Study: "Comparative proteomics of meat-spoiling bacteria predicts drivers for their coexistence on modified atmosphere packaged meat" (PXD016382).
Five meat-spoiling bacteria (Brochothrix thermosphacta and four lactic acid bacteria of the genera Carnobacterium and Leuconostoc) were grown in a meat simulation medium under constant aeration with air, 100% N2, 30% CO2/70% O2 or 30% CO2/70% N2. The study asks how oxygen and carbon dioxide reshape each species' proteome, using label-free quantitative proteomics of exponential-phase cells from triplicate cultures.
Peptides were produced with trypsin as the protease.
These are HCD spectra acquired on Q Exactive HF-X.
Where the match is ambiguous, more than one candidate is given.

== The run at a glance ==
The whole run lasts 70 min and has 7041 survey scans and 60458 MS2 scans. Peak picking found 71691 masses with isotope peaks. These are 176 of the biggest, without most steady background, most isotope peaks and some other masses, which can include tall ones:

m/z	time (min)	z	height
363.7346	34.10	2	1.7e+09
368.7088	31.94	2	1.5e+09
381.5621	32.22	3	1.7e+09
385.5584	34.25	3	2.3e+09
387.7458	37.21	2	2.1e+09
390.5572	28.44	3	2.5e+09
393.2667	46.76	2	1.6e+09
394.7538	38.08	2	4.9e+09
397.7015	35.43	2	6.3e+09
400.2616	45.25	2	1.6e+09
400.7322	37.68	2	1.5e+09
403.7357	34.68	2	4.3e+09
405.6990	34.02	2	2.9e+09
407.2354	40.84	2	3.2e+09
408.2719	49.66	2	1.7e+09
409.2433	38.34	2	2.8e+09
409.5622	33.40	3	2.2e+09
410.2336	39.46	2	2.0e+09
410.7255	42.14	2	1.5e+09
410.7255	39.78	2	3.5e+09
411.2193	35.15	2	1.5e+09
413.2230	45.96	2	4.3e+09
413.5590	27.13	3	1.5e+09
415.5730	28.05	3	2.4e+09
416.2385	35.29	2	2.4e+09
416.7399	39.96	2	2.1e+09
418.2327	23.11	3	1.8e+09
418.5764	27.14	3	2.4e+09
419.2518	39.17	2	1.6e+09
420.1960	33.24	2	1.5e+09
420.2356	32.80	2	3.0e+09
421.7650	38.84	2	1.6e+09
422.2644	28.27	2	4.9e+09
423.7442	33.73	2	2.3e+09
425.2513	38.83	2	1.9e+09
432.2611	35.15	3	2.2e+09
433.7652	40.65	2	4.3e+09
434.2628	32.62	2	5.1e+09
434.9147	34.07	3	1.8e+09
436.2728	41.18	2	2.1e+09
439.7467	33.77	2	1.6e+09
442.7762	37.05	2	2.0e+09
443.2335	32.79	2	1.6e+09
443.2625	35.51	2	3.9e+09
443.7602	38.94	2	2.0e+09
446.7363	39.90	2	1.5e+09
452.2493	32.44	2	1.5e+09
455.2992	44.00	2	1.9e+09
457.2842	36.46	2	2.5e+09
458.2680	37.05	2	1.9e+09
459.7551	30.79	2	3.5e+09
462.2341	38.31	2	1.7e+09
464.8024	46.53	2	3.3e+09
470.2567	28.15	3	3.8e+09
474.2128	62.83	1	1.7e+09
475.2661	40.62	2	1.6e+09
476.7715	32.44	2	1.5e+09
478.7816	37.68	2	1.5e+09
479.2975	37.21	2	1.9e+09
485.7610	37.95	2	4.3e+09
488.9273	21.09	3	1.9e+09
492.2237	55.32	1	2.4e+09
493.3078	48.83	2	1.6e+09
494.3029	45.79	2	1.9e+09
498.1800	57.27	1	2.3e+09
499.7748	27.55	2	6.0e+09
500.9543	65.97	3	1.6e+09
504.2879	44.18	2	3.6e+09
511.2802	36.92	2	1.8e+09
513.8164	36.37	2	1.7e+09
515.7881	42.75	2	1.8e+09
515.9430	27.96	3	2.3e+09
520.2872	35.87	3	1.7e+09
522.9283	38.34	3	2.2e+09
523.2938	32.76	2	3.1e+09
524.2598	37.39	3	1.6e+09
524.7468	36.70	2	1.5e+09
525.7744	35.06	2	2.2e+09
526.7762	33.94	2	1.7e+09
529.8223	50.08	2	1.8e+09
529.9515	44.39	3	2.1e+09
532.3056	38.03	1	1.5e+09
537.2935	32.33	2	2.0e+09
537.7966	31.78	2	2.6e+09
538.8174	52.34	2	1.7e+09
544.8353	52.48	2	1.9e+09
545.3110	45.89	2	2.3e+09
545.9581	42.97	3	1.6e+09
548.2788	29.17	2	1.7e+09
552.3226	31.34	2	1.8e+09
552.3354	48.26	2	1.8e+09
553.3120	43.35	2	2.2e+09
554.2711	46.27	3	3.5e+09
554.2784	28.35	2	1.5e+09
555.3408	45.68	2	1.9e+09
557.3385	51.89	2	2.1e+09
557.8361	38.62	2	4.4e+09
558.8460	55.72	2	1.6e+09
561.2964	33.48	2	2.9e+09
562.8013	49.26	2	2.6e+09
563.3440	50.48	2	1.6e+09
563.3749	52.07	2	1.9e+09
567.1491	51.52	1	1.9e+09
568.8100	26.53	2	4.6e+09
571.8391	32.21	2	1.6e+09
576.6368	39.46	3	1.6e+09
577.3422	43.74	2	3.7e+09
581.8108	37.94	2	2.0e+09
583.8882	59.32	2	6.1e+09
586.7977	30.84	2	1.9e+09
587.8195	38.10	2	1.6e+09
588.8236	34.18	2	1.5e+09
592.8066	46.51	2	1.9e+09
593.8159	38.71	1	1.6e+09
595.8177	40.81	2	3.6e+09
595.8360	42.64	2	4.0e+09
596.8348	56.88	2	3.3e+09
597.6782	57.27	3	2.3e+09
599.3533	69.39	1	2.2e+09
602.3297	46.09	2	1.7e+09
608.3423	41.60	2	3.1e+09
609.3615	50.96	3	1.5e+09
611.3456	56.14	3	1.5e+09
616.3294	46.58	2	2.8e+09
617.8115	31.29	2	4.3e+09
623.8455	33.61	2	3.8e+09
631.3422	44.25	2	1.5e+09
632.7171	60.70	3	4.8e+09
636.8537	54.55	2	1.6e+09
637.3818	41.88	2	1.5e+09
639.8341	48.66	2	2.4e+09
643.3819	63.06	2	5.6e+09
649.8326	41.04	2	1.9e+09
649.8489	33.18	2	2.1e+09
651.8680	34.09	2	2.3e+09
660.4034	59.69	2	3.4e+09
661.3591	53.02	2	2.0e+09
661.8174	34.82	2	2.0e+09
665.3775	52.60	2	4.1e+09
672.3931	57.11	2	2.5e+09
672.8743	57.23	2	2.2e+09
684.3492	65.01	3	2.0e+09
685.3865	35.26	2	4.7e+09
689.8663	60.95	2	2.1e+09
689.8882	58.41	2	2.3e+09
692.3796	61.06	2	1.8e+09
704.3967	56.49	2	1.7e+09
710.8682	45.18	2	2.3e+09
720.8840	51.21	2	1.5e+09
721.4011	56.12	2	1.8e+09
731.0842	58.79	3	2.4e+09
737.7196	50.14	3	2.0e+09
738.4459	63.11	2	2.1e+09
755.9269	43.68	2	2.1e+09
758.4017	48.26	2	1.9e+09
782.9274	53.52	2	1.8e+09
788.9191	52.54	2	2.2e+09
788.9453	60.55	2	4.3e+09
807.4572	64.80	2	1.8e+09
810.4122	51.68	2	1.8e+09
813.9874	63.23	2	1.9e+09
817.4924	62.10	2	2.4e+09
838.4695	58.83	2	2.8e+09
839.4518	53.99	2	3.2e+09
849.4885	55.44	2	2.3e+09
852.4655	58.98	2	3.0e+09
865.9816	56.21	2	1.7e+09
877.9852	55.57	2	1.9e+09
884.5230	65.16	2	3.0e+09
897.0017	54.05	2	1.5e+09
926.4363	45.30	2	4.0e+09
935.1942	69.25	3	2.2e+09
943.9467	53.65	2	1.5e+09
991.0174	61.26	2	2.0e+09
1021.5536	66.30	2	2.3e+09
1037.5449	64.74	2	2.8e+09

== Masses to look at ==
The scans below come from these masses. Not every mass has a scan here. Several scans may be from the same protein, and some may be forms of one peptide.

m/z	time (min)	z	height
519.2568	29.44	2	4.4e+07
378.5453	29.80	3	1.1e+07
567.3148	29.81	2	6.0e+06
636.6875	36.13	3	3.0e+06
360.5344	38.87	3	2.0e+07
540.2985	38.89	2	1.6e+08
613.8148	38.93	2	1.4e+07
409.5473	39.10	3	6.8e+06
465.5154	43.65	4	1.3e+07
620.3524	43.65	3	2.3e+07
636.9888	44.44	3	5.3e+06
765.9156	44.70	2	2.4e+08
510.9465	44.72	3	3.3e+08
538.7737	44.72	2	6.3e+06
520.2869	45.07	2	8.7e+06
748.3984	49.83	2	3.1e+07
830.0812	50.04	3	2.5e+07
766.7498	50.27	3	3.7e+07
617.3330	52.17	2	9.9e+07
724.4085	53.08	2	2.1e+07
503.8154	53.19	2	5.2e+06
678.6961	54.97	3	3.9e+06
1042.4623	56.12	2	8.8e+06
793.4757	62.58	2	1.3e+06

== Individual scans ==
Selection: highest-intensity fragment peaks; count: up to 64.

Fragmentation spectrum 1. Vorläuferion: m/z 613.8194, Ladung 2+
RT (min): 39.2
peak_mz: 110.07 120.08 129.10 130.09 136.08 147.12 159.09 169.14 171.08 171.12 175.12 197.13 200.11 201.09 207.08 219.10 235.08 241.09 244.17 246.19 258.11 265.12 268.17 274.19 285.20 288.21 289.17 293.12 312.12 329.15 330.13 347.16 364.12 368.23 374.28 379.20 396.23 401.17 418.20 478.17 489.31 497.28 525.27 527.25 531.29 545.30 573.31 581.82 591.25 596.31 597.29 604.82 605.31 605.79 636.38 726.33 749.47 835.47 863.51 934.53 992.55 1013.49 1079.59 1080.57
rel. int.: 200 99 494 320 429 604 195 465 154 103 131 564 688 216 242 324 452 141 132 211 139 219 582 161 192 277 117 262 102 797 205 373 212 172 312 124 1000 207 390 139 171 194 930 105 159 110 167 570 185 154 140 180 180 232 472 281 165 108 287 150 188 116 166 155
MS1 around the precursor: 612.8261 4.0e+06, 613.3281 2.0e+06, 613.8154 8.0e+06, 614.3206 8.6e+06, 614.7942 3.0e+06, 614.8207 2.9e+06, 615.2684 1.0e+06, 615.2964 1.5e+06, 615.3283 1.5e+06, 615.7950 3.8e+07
Ranked matches:
1. M[+15.9949]SENIFDKVK | 0.99
Explained peaks:
120.08	immonium F
129.10	y1-H2O
130.09	y1-NH3
147.12	y1
171.08	b2-CH4SO
207.08	a2
235.08	b2
246.19	y2
364.12	b3
374.28	y3
478.17	b4
489.31	y4
527.25	b5-CH4SO
531.29	y9-H2O++
581.82	parent-CH4SO++
591.25	b5
604.82	parent-H2O++
636.38	y5
749.47	y6
863.51	y7
992.55	y8
1079.59	y9

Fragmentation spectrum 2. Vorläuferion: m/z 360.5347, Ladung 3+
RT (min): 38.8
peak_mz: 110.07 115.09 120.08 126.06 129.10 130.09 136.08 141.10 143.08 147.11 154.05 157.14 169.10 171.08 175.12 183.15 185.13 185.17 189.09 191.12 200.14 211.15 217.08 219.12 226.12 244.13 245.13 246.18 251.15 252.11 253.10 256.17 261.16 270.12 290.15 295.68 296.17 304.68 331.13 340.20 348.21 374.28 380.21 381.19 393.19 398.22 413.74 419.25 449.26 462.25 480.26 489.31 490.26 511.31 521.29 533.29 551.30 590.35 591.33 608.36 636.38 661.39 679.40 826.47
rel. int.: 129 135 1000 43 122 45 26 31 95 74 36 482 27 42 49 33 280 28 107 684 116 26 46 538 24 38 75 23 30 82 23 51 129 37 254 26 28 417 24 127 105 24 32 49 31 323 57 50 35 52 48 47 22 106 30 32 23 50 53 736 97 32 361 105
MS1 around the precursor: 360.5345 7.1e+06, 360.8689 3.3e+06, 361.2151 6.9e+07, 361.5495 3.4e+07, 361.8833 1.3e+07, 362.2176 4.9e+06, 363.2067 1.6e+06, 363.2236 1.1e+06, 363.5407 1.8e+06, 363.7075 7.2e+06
Compared with scan 1, the neutral mass is about 147.04 Da lighter. The peaks in common include scan 1's y1, y2, y3, y4 and y5. Moved by the same mass: scan 1's b3 to 217.08 (b2 here), b4 to 331.13 (b3 here).
Ranked matches:
1. SENIFDKVK | 0.99
Explained peaks:
120.08	immonium F
129.10	y1-H2O
130.09	y1-NH3
147.11	y1
189.09	a2
217.08	b2
246.18	y2
331.13	b3
374.28	y3
489.31	y4
636.38	y5
Probably co-isolated: LAAFAPLHNK (3+), giving b2 185.13, b3 256.17, y2 261.16, y3 398.22, y4 511.31, y5 608.36, y6 679.40, y7 826.47

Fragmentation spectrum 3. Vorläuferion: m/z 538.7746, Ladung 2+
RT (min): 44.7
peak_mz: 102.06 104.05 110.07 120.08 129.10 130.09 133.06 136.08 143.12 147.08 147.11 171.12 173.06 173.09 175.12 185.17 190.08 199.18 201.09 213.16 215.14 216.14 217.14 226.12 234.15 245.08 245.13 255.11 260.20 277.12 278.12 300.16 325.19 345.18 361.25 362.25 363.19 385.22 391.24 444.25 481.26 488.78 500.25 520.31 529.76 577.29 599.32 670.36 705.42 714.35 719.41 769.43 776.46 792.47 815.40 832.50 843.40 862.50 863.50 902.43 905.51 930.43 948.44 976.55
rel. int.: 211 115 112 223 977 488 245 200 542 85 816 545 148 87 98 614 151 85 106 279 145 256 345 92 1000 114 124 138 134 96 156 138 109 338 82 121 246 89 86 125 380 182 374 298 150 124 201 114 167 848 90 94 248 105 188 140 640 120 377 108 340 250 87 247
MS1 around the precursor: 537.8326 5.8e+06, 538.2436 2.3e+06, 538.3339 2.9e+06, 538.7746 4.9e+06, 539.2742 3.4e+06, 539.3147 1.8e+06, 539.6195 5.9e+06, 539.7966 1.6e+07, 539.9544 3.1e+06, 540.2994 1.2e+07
Ranked matches:
1. DRLDVDESK | 0.99
Explained peaks:
102.06	immonium E
129.10	y1-H2O
130.09	y1-NH3
147.11	y1
216.14	y2-H2O
234.15	y2
245.08	internal-DE
255.11	b2-NH3
345.18	y3-H2O
363.19	y3
385.22	b3
481.26	y8++
500.25	b4
529.76	parent-H2O++
577.29	y5
599.32	b5
714.35	b6
815.40	a7
843.40	b7
902.43	a8
930.43	b8

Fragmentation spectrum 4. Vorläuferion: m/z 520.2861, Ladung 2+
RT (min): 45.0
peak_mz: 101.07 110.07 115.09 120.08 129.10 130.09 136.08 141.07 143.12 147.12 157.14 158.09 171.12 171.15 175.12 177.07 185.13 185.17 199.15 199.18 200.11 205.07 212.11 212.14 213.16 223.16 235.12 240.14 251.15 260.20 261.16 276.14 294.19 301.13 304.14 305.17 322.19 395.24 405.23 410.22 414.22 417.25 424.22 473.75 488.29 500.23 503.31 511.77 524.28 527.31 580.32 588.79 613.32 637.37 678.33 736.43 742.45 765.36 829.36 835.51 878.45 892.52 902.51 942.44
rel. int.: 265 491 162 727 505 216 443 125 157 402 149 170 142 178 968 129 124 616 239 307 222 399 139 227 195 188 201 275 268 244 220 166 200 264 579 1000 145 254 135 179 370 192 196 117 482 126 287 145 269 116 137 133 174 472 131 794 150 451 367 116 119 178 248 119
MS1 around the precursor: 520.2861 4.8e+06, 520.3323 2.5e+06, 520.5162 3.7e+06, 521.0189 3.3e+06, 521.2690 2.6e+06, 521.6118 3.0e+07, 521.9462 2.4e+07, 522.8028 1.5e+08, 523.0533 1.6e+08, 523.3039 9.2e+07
Ranked matches:
1. M[+15.9949]GVVLETFK | 0.99
Explained peaks:
120.08	immonium F
129.10	y1-H2O
130.09	y1-NH3
141.07	b2-CH4SO
147.12	y1
177.07	a2
205.07	b2
240.14	b3-CH4SO
276.14	a3
294.19	y2
304.14	b3
395.24	y3
488.29	parent-CH4SO++
511.77	parent-NH3++
524.28	y4
637.37	y5
736.43	y6
892.52	y8

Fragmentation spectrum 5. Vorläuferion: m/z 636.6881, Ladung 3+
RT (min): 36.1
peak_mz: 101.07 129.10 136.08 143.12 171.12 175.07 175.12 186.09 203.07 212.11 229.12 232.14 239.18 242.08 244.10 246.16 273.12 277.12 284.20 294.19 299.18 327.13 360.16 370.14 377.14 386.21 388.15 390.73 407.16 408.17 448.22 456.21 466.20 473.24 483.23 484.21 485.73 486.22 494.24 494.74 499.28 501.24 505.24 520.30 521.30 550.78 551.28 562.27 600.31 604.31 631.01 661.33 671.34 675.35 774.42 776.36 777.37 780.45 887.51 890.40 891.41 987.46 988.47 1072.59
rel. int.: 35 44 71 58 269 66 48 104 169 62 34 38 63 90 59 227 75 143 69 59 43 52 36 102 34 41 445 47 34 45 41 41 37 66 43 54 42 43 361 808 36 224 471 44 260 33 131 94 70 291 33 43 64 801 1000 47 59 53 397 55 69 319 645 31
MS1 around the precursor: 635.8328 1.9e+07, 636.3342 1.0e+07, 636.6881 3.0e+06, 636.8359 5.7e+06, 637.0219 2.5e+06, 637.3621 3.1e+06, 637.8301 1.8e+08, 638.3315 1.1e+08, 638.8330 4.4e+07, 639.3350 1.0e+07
Ranked matches:
1. NTTDKEIVINPHIQSAK | 0.50
2. another sequence or form | 0.50
Explained peaks:
390.73	y7++
604.31	b11-H2O++
631.01	parent-NH3+++
780.45	y7

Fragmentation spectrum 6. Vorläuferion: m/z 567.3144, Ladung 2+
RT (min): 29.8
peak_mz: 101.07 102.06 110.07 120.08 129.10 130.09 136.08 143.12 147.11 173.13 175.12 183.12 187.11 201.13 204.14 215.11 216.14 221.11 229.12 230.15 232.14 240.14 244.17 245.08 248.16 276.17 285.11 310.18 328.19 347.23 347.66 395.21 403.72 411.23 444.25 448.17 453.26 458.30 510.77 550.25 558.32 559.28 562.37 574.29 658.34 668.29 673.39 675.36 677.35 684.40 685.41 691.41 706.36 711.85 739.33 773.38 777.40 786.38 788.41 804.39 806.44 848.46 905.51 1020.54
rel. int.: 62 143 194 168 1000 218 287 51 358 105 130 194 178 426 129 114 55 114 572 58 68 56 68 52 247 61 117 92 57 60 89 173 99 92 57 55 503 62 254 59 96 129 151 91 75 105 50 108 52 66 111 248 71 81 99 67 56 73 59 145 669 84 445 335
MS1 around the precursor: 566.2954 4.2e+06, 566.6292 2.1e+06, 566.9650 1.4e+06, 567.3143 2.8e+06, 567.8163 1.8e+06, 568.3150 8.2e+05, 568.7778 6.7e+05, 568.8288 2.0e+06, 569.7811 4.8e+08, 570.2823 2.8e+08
Ranked matches:
1. LDVDESKVTK | 0.99
Explained peaks:
102.06	immonium E
129.10	y1-H2O
130.09	y1-NH3
147.11	y1
187.11	internal-DV-CO
201.13	a2
215.11	internal-DV
216.14	internal-SK
229.12	b2
230.15	y2-H2O
245.08	internal-DE
248.16	y2
310.18	b3-H2O
328.19	b3
347.23	y3
395.21	y7-NH3++
403.72	y7++
444.25	y8-H2O++
453.26	y8++
458.30	y4-NH3
510.77	y9++
562.37	y5
691.41	y6
806.44	y7
905.51	y8
1020.54	y9

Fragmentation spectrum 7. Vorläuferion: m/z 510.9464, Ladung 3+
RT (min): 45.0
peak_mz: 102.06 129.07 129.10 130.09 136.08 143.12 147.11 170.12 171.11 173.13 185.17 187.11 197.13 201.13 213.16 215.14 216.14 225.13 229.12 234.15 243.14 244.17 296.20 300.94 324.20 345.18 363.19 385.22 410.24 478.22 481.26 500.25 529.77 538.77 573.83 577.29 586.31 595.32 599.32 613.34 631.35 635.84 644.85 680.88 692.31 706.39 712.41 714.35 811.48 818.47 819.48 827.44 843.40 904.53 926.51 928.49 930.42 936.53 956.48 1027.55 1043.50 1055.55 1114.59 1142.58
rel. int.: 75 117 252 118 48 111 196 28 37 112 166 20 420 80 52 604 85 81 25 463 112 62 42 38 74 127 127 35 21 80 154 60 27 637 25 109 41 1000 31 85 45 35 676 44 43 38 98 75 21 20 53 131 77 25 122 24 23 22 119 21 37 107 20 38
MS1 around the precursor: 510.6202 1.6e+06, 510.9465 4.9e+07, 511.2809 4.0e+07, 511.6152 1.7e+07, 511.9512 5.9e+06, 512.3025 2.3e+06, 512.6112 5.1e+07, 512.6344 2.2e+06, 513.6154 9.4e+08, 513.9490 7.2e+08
Relative to scan 3, this peptide measures about 454.28 Da heavier. The two peak together, so the shorter may have broken off the longer in the ion source. Shared peaks include scan 3's y1, y2, y3, y5 and y8++.
Ranked matches:
1. EIVIDRLDVDESK | 0.99
Explained peaks:
102.06	a1
129.10	y1-H2O
130.09	y1-NH3
147.11	y1
185.17	internal-IV-CO
201.13	internal-ID-CO
213.16	internal-IV
215.14	a2
216.14	y2-H2O
225.13	b2-H2O
229.12	internal-ID
234.15	y2
243.14	b2
324.20	b3-H2O
345.18	y3-H2O
363.19	y3
385.22	internal-IDR
478.22	y4
481.26	y8++
500.25	internal-DRLD
529.77	y9-H2O++
538.77	y9++
577.29	y5
586.31	y10-H2O++
595.32	y10++
635.84	y11-H2O++
644.85	y11++
692.31	y6
936.53	b8-H2O

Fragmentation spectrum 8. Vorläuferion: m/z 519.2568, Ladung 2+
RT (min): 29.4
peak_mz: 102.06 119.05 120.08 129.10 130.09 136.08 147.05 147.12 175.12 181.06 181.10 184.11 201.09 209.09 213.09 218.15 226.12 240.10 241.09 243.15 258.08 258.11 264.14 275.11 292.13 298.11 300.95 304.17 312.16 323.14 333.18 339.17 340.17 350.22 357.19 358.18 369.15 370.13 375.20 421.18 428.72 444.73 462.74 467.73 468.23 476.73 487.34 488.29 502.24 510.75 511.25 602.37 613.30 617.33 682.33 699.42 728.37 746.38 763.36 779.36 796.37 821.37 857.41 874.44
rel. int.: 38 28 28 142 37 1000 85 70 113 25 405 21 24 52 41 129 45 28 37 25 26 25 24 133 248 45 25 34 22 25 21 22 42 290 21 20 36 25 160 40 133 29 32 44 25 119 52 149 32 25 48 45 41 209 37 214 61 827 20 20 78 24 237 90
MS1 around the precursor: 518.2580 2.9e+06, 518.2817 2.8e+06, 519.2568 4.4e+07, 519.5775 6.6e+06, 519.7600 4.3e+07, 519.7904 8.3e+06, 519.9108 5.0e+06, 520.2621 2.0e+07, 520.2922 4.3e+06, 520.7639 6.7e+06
Ranked matches:
1. YQEEIAER | 0.99
Explained peaks:
102.06	immonium E
136.08	immonium Y
175.12	y1
201.09	internal-AE
240.10	internal-QE-H2O
258.11	internal-QE
264.14	a2
275.11	b2-NH3
292.13	b2
304.17	y2
357.19	y3-H2O
358.18	y3-NH3
375.20	y3
421.18	b3
428.72	y7-H2O++
488.29	y4
510.75	parent-NH3++
617.33	y5
728.37	y6-H2O
746.38	y6
857.41	y7-NH3
874.44	y7
Probably co-isolated: NKNYWDAK (2+), giving y1 147.12, y2 218.15, b2 243.15, y3 333.18, y5 682.33, y6 796.37, b6 821.37

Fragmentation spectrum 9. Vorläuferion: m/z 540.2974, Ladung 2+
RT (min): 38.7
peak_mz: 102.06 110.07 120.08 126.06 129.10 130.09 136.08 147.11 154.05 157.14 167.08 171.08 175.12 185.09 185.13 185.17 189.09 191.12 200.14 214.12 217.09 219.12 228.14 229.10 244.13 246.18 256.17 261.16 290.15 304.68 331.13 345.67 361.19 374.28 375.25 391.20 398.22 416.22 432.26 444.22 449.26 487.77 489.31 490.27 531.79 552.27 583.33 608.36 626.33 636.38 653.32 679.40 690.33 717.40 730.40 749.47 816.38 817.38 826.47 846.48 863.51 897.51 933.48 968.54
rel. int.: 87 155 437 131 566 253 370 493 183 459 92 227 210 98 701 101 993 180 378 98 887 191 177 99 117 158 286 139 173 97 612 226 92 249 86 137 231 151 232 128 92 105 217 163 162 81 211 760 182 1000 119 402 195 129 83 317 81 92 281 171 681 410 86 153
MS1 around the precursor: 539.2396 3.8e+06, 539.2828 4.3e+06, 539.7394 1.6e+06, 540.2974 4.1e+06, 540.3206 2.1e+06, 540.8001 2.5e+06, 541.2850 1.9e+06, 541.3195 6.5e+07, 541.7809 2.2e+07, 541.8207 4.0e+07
The same neutral mass as scan 2, at another charge and at about the same time. Recurring here: that scan's b2, b3, y1, y2, y3, y4 and y5.
Ranked matches:
1. SENIFDKVK | 0.99
Explained peaks:
102.06	immonium E
120.08	immonium F
129.10	y1-H2O
130.09	y1-NH3
147.11	y1
189.09	a2
200.14	internal-NI-CO
217.09	b2
228.14	internal-NI
244.13	internal-DK
246.18	y2
331.13	b3
374.28	y3
391.20	internal-FDK
416.22	a4
432.26	y7++
444.22	b4
487.77	y8-H2O++
489.31	y4
490.27	internal-FDKV
531.79	parent-NH3++
636.38	y5
749.47	y6
817.38	b7-NH3
846.48	y7-NH3
863.51	y7
933.48	b8

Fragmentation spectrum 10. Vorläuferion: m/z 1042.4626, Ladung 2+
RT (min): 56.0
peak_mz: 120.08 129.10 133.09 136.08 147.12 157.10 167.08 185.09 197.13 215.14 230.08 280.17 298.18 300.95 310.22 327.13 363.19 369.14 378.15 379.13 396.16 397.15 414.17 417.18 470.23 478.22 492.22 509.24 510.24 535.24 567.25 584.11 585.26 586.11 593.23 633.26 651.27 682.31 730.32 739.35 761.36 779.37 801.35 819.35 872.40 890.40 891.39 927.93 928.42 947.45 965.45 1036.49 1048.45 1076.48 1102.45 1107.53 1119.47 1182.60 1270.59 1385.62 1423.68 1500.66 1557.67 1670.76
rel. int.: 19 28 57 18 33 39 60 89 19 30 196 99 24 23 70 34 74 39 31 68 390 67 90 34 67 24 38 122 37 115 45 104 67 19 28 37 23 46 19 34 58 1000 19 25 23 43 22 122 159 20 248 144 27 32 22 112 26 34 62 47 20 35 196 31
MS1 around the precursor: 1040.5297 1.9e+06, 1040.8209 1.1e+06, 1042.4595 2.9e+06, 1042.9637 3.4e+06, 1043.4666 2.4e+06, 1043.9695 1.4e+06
Ranked matches:
1. DNPSIGDDYAAWPFGDSEK | 0.99
Explained peaks:
120.08	immonium F
129.10	y1-H2O
136.08	immonium Y
147.12	y1
157.10	internal-PS-CO
167.08	internal-PS-H2O
185.09	internal-PS
230.08	b2
327.13	b3
363.19	y3
396.16	b4-H2O
414.17	b4
417.18	internal-PFGD
470.23	internal-PSIGD
478.22	y4
509.24	b5-H2O
510.24	y9-NH3++
535.24	y5
567.25	b6-NH3
585.26	internal-PSIGDD
633.26	internal-PFGDSE
682.31	y6
761.36	y7-H2O
779.37	y7
927.93	y17++
928.42	y17++ M+1
947.45	y8-H2O
965.45	y8
1036.49	y9
1102.45	b11-NH3
1107.53	y10
1119.47	b11
1270.59	y11
1385.62	y12
1500.66	y13
1557.67	y14
1670.76	y15

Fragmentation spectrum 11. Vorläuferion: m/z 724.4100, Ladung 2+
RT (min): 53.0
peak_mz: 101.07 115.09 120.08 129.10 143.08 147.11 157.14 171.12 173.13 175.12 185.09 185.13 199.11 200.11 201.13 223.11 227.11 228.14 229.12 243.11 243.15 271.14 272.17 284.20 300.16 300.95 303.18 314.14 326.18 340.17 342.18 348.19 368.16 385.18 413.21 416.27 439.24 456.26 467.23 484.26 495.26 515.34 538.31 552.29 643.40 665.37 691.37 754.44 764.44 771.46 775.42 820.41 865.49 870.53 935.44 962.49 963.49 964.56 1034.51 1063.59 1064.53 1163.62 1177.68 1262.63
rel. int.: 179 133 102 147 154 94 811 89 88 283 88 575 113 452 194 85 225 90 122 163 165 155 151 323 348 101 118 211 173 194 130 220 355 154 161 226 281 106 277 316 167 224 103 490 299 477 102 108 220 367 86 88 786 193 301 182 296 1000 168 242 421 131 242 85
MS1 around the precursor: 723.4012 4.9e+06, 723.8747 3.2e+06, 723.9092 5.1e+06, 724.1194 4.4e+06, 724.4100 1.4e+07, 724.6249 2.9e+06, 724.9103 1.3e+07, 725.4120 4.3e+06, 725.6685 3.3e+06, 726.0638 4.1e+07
Ranked matches:
1. AAGANVVTVLGFNSK | 0.99
Explained peaks:
115.09	a2
120.08	immonium F
129.10	y1-H2O
143.08	b2
147.11	y1
200.11	b3
243.11	internal-GAN
243.15	a4
271.14	b4
342.18	internal-GANV
348.19	y3
368.16	b5-NH3
385.18	b5
456.26	a6
467.23	b6-NH3
484.26	b6
495.26	y4
552.29	y5
665.37	y6
764.44	y7
865.49	y8
964.56	y9
1177.68	y11
Probably co-isolated: AIDLVDEAC[+57.0215]ATIR (2+), giving y1 175.12, b2 185.13, b3 300.16, y6 691.37, y7 820.41, y8 935.44, y9 1034.51, y11 1262.63

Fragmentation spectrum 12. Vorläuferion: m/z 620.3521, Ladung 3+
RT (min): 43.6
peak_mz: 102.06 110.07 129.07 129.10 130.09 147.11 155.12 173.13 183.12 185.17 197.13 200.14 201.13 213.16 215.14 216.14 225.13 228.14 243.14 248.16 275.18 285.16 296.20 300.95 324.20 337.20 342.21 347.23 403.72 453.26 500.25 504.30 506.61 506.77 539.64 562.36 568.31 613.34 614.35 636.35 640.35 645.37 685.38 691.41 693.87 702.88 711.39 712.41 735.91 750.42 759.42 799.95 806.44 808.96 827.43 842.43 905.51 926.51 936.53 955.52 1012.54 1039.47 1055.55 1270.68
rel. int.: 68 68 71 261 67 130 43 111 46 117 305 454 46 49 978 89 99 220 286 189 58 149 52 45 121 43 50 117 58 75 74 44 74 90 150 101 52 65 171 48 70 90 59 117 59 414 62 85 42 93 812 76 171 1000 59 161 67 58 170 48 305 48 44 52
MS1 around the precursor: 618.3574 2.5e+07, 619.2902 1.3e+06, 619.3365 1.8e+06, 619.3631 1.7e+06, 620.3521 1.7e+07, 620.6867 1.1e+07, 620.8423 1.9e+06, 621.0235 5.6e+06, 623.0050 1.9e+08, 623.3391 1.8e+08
Against scan 7, the neutral mass is about 328.22 Da heavier. Recurring here: scan 7's b2 and y1. Shifted by that mass, divided by the ion's charge: scan 7's y2 to 562.36 (y5 here), y3 to 691.41 (y6 here), y4 to 806.44 (y7 here), y5 to 905.51 (y8 here), y8++ to 645.37 (y11++ here).
Ranked matches:
1. EIVIDRLDVDESKVTK | 0.99
Explained peaks:
102.06	a1
129.10	y1-H2O
130.09	y1-NH3
147.11	y1
173.13	internal-VT-CO
183.12	internal-VT-H2O
185.17	internal-IV-CO
201.13	internal-VT
213.16	internal-IV
215.14	a2
225.13	b2-H2O
243.14	b2
248.16	y2
324.20	b3-H2O
337.20	y6-H2O++
342.21	b3
347.23	y3
403.72	y7++
453.26	y8++
500.25	internal-DRLD
506.61	y13+++
539.64	y14+++
562.36	y5
614.35	parent-H2O+++
645.37	y11++
691.41	y6
693.87	y12-H2O++
702.88	y12++
750.42	y13-H2O++
759.42	y13++
799.95	y14-H2O++
806.44	y7
808.96	y14++
905.51	y8
936.53	b8-H2O
Probably co-isolated: NIGIMAHIDAGK (2+), giving b2 228.14, y3 275.18, b3 285.16, y6 640.35, y7 711.39, y8 842.43, y9 955.52, y10 1012.54

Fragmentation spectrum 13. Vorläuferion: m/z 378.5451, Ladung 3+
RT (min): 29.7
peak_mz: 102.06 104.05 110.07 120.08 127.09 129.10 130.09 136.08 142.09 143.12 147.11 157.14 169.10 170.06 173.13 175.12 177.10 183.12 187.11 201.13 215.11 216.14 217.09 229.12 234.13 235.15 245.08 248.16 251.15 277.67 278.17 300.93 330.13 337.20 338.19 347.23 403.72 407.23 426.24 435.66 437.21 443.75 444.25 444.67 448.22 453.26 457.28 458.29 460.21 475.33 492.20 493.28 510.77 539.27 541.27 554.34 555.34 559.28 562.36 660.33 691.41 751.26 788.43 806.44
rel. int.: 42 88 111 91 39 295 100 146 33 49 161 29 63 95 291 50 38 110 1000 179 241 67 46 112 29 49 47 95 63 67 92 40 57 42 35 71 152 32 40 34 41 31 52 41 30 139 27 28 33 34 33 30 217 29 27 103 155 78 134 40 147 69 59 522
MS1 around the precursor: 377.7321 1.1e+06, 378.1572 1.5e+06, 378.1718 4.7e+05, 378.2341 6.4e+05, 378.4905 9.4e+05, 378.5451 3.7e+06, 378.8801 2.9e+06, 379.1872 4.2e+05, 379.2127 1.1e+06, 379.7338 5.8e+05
The same neutral mass as scan 6, in a different charge state and at about the same time. Recurring here: that scan's y2, y3, y5, y6, y7, y7++, y8++ and y9++.
Ranked matches:
1. LDVDESKVTK | 0.99
Explained peaks:
102.06	immonium E
129.10	y1-H2O
130.09	y1-NH3
147.11	y1
201.13	a2
229.12	b2
248.16	y2
330.13	internal-DVD
337.20	y6-H2O++
347.23	y3
403.72	y7++
444.25	y8-H2O++
453.26	y8++
460.21	internal-DESK
475.33	y4
510.77	y9++
562.36	y5
691.41	y6
788.43	y7-H2O
806.44	y7

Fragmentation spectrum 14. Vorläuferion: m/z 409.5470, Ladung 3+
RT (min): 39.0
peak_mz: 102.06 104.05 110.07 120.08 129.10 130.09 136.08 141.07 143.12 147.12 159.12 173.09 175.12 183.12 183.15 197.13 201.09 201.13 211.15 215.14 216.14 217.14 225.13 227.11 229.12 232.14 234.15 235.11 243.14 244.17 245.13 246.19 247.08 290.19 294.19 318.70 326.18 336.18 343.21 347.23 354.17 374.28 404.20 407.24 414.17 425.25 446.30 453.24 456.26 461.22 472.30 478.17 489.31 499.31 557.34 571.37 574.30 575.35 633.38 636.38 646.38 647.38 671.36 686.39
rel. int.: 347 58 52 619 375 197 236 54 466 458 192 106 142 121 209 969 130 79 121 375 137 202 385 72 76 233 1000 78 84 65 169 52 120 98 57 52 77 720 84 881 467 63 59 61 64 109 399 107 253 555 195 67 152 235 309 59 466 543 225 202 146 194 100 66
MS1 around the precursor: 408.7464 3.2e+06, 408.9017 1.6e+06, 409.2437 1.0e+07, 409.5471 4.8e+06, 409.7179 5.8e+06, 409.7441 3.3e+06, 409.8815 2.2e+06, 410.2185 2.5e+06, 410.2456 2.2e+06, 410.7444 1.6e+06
The same neutral mass as scan 1, at another charge and at about the same time. Recurring here: scan 1's b4, y1, y2, y3, y4 and y5.
Ranked matches:
1. M[+15.9949]SENIFDKVK | 0.90
Explained peaks:
102.06	immonium E
104.05	immonium M
120.08	immonium F
129.10	y1-H2O
130.09	y1-NH3
147.12	y1
246.19	y2
318.70	y5++
374.28	y3
414.17	b4-CH4SO
478.17	b4
489.31	y4
636.38	y5

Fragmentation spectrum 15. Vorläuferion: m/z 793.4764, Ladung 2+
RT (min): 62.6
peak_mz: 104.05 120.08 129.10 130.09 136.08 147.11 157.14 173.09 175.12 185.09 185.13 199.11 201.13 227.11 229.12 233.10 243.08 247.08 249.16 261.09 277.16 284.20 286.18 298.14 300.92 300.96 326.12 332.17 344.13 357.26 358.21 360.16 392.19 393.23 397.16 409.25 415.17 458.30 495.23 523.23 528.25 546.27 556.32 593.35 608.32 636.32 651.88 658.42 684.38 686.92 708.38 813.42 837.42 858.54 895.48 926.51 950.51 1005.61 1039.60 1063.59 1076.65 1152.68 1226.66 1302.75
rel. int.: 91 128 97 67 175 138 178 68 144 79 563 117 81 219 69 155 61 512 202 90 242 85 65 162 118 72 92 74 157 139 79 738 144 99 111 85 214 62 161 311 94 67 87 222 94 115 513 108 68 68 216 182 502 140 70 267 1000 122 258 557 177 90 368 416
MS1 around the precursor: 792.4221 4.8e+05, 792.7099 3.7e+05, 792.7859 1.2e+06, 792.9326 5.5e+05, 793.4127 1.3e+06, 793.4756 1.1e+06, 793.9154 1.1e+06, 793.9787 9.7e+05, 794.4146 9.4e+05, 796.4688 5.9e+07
Ranked matches:
1. ALVPEAFSISLTPLK | 0.99
Explained peaks:
120.08	immonium F
129.10	y1-H2O
130.09	y1-NH3
147.11	y1
157.14	a2
185.13	b2
284.20	b3
298.14	internal-PEA
357.26	y3
458.30	y4
651.88	y12++
658.42	y6
858.54	y8
1005.61	y9
1076.65	y10
1302.75	y12
Probably co-isolated: MDIYIIEDSIAFR (2+), giving y1 175.12, b2 247.08, b3 360.16, y3 393.23, b4 523.23, y5 593.35, b5 636.32, y6 708.38, y7 837.42, y8 950.51, y9 1063.59, y10 1226.66

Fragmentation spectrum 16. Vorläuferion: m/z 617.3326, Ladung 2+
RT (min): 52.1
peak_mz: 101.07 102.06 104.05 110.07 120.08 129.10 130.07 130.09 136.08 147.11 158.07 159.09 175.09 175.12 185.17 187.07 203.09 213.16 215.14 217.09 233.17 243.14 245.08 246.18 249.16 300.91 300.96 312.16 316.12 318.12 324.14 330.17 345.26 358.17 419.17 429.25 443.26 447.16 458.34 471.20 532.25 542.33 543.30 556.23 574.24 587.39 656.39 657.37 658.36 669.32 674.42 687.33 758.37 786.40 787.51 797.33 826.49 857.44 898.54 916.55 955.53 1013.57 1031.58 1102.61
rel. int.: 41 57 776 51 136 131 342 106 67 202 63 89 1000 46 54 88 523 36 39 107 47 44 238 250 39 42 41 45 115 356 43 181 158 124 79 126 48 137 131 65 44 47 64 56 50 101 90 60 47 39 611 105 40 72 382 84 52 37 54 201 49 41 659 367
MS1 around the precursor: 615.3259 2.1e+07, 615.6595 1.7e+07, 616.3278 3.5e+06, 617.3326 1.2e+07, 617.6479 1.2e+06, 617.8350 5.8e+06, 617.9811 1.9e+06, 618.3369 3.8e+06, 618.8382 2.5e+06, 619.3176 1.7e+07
Ranked matches:
1. MADELSELVVK | 0.99
Explained peaks:
102.06	immonium E
104.05	immonium M
129.10	y1-H2O
130.09	y1-NH3
147.11	y1
175.09	a2
185.17	internal-LV-CO
187.07	internal-AD
203.09	b2
213.16	internal-LV
215.14	internal-EL-CO
217.09	internal-SE
243.14	internal-EL
245.08	internal-DE
246.18	y2
312.16	internal-ELS-H2O
316.12	internal-ADE
318.12	b3
330.17	internal-ELS
345.26	y3
358.17	internal-DEL
419.17	a4
443.26	internal-LSEL
447.16	b4
458.34	y4
543.30	y10-NH3++
587.39	y5
674.42	y6
787.51	y7
898.54	y8-H2O
916.55	y8
1013.57	y9-H2O
1031.58	y9
1102.61	y10

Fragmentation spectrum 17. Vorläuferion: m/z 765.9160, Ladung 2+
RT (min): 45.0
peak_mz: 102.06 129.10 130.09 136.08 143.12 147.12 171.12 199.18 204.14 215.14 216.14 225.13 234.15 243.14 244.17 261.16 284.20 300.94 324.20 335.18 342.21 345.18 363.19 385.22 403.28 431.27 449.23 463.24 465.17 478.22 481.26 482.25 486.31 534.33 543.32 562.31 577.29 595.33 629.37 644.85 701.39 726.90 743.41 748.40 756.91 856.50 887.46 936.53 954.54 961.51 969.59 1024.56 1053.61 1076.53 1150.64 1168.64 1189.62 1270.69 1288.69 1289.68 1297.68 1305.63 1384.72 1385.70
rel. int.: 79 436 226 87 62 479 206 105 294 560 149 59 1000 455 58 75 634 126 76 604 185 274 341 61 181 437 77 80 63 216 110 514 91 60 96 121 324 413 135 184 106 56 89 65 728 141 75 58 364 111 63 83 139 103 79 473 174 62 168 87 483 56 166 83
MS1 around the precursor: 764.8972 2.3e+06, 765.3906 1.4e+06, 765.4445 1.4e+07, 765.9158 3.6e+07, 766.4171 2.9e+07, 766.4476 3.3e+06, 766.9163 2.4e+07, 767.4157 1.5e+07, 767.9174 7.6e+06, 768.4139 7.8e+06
The same neutral mass as scan 7, at another charge and at about the same time. Recurring here: that scan's b2, y1, y2, y3, y4, y5, y8++ and y11++.
Ranked matches:
1. EIVIDRLDVDESK | 0.99
Explained peaks:
102.06	a1
129.10	y1-H2O
130.09	y1-NH3
147.12	y1
215.14	a2
216.14	y2-H2O
225.13	b2-H2O
234.15	y2
243.14	b2
324.20	b3-H2O
342.21	b3
345.18	y3-H2O
363.19	y3
478.22	y4
481.26	y8++
577.29	y5
644.85	y11++
701.39	y12++
756.91	parent-H2O++
936.53	b8-H2O
954.54	b8
961.51	y8
1053.61	b9
1076.53	y9
1168.64	b10
1189.62	y10
1270.69	y11-H2O
1288.69	y11
1297.68	b11
1384.72	b12
Probably co-isolated: IIGM[+15.9949]DVTDQPALDK (2+), giving b3 284.20, y5 543.32, y8 887.46, y12 1305.63

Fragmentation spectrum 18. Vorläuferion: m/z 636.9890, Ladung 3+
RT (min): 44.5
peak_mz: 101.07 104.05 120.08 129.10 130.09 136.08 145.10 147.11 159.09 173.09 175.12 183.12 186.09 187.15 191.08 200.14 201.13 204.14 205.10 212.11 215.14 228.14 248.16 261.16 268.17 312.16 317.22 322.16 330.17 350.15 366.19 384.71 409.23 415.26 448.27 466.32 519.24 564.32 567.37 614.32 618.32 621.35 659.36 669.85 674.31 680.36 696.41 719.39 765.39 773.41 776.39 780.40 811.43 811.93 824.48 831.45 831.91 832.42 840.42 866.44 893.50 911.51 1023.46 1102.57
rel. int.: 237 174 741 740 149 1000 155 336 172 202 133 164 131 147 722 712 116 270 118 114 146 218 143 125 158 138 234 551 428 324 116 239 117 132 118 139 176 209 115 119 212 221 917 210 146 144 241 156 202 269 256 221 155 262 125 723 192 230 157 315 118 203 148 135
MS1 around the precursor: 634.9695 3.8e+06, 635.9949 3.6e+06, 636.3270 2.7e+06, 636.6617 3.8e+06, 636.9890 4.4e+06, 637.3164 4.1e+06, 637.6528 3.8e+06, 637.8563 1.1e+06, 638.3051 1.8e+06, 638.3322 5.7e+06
Ranked matches:
1. YWAEKETDLNPNMGIK | 0.99
Explained peaks:
104.05	immonium M
129.10	y1-H2O
130.09	y1-NH3
136.08	immonium Y
147.11	y1
159.09	immonium W
312.16	internal-TDL-H2O
317.22	y3
322.16	a2
330.17	internal-TDL
350.15	b2
448.27	y4
659.36	y6
680.36	y12++
773.41	y7
780.40	y14++
1023.46	b8
1102.57	y10
Probably co-isolated: RPVITEQSMTFVEENK (3+), giving y2 261.16, b4 466.32, y4 519.24, b5 567.37, y5 618.32, b6 696.41, y6 765.39, b7 824.48, y7 866.44, b8 911.51

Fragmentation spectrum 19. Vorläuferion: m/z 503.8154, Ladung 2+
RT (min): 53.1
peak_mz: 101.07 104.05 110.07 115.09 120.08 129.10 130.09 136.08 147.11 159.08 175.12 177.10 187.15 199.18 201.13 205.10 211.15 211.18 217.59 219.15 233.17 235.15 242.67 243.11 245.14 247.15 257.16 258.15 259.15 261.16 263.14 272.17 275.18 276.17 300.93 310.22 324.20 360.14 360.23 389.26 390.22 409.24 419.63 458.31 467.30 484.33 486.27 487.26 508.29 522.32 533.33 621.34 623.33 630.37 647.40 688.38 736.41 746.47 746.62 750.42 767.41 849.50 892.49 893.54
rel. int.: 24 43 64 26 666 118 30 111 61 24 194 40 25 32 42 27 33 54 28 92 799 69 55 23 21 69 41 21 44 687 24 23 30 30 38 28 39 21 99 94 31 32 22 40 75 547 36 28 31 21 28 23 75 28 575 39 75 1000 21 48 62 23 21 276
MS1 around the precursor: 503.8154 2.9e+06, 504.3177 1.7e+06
Ranked matches:
1. IFVYPIVR | 0.99
Explained peaks:
120.08	immonium F
136.08	immonium Y
175.12	y1
211.15	internal-PI
219.15	internal-FV-CO
233.17	a2
235.15	internal-VY-CO
242.67	y4++
247.15	internal-FV
257.16	y2-NH3
261.16	b2
263.14	internal-VY
310.22	internal-PIV
324.20	y5++
360.23	b3
467.30	y4-NH3
484.33	y4
630.37	y5-NH3
647.40	y5
746.47	y6
893.54	y7

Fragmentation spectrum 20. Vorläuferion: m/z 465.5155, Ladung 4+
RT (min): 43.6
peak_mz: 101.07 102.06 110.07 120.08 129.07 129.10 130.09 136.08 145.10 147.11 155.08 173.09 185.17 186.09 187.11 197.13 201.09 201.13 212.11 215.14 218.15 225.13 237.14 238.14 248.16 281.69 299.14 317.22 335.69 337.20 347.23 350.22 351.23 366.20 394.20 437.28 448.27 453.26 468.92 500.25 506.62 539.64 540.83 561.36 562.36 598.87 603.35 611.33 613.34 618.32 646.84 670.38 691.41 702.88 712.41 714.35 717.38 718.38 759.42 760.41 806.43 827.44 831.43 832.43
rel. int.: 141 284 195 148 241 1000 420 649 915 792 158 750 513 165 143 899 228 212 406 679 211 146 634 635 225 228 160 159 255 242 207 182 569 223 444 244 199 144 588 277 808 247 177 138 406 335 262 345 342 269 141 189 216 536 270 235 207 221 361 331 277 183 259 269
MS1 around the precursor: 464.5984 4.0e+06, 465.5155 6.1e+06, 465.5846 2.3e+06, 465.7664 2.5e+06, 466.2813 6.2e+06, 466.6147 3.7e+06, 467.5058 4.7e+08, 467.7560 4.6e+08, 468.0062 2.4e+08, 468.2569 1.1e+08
The same neutral mass as scan 12, at another charge and at about the same time. Shared peaks include that scan's y5, y6, y7, y8++, y12++, y13++, y13+++ and y14+++.
Ranked matches:
1. EIVIDRLDVDESKVTK | 0.99
Explained peaks:
102.06	a1
129.10	y1-H2O
130.09	y1-NH3
147.11	y1
215.14	a2
225.13	b2-H2O
248.16	y2
281.69	y5++
337.20	y6-H2O++
347.23	y3
453.26	y8++
468.92	y12+++
500.25	internal-DRLD
506.62	y13+++
539.64	y14+++
562.36	y5
691.41	y6
702.88	y12++
759.42	y13++
806.43	y7

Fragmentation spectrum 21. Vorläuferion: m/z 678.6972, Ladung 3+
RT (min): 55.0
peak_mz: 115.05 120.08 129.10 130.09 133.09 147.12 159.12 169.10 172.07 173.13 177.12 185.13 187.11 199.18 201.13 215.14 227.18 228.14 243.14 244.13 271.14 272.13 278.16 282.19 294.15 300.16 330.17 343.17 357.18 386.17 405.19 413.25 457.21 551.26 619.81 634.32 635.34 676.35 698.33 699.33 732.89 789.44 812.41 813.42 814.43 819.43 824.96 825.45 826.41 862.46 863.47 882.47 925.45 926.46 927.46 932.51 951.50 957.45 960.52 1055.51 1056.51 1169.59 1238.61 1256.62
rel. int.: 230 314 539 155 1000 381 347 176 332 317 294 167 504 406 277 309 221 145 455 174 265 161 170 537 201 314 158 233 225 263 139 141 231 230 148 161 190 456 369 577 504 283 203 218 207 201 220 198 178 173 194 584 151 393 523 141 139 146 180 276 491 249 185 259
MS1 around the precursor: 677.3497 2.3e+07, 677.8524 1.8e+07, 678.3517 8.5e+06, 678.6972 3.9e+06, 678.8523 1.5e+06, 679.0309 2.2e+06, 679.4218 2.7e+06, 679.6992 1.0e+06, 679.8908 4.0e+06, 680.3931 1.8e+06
Ranked matches: not identified

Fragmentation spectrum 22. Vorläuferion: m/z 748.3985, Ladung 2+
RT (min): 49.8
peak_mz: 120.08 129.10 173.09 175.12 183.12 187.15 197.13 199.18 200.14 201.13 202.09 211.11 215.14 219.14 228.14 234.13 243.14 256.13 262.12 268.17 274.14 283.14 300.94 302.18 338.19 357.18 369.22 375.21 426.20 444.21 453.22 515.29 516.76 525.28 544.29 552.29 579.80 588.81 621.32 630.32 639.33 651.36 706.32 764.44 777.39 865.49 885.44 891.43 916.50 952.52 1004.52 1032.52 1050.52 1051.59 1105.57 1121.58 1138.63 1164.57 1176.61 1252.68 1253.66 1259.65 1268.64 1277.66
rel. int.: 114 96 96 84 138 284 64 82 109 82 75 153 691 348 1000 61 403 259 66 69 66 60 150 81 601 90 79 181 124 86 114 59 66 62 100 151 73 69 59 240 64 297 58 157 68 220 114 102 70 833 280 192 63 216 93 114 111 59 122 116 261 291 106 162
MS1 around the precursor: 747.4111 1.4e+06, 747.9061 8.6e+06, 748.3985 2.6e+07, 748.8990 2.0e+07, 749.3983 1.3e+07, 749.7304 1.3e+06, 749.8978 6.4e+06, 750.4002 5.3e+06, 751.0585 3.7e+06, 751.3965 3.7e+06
Ranked matches:
1. LNFSEDKGITATLS | 0.99
Explained peaks:
120.08	immonium F
200.14	a2
201.13	y2-H2O
211.11	b2-NH3
219.14	y2
228.14	b2
256.13	internal-TAT-H2O
274.14	internal-TAT
302.18	y3-H2O
375.21	b3
544.29	b10-H2O++
552.29	y11-H2O++
579.80	b11-H2O++
588.81	b11++
630.32	b12-H2O++
639.33	b12++
706.32	b6
891.43	b8
1004.52	b9
1105.57	b10
1121.58	y11
1176.61	b11
1259.65	b12-H2O
1268.64	y12
1277.66	b12

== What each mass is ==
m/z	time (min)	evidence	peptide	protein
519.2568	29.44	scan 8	YQEEIAER	pyrK
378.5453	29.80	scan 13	LDVDESKVTK	acpA
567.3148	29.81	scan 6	LDVDESKVTK	acpA
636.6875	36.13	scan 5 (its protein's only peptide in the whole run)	NTTDKEIVINPHIQSAK (uncertain)	Uncharacterized protein (A0A291BYK2), if the peptide is right (rests on one peptide)
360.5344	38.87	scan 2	SENIFDKVK	acpA
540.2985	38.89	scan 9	SENIFDKVK	acpA
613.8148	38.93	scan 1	M[+15.9949]SENIFDKVK	acpA
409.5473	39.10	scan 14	M[+15.9949]SENIFDKVK	acpA
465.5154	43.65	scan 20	EIVIDRLDVDESKVTK	acpA
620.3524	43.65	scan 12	EIVIDRLDVDESKVTK	acpA
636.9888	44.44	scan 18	YWAEKETDLNPNMGIK	DUF2653 domain-containing protein (A0A2X0QK04)
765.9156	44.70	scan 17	EIVIDRLDVDESK	acpA
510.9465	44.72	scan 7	EIVIDRLDVDESK	acpA
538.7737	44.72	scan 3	DRLDVDESK	acpA
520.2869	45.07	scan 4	M[+15.9949]GVVLETFK	ASCH domain-containing protein (A0A1D2KMH0)
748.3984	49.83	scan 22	LNFSEDKGITATLS	DUF2653 domain-containing protein (A0A2X0QK04)
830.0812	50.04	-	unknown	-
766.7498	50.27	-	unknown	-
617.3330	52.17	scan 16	MADELSELVVK	ASCH domain-containing protein (A0A1D2KMH0)
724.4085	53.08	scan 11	AAGANVVTVLGFNSK	pyrK
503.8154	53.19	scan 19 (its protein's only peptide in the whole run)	IFVYPIVR	glnK (rests on one peptide)
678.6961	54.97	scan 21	unknown	-
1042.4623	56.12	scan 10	DNPSIGDDYAAWPFGDSEK	ASCH domain-containing protein (A0A1D2KMH0)
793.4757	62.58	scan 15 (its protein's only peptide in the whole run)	ALVPEAFSISLTPLK	Uncharacterized protein (A0A1D2LU82) (rests on one peptide)

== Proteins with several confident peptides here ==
- Scans 1, 2, 3, 6, 7, 9, 12, 13, 14, 17 and 20: 6 peptides of Acyl carrier protein (acpA, A0A1D2KVW7). These scans cover residues 1-26 of its 78 residues.
- Scans 4, 10 and 16: 3 peptides of ASCH domain-containing protein (BTBSAS_40109, A0A1D2KMH0). These scans cover residues 16-45 and 138-146 of its 150 residues.
- Scans 8 and 11: 2 peptides of Dihydroorotate dehydrogenase B (NAD(+)), electron transfer subunit (pyrK, A0A1D2LXU4). These scans cover residues 10-17 and 129-143 of its 254 residues.
- Scans 18 and 22: 2 peptides of DUF2653 domain-containing protein (BTBSAS_40068, A0A2X0QK04). These scans cover residues 255-284 of its 284 residues.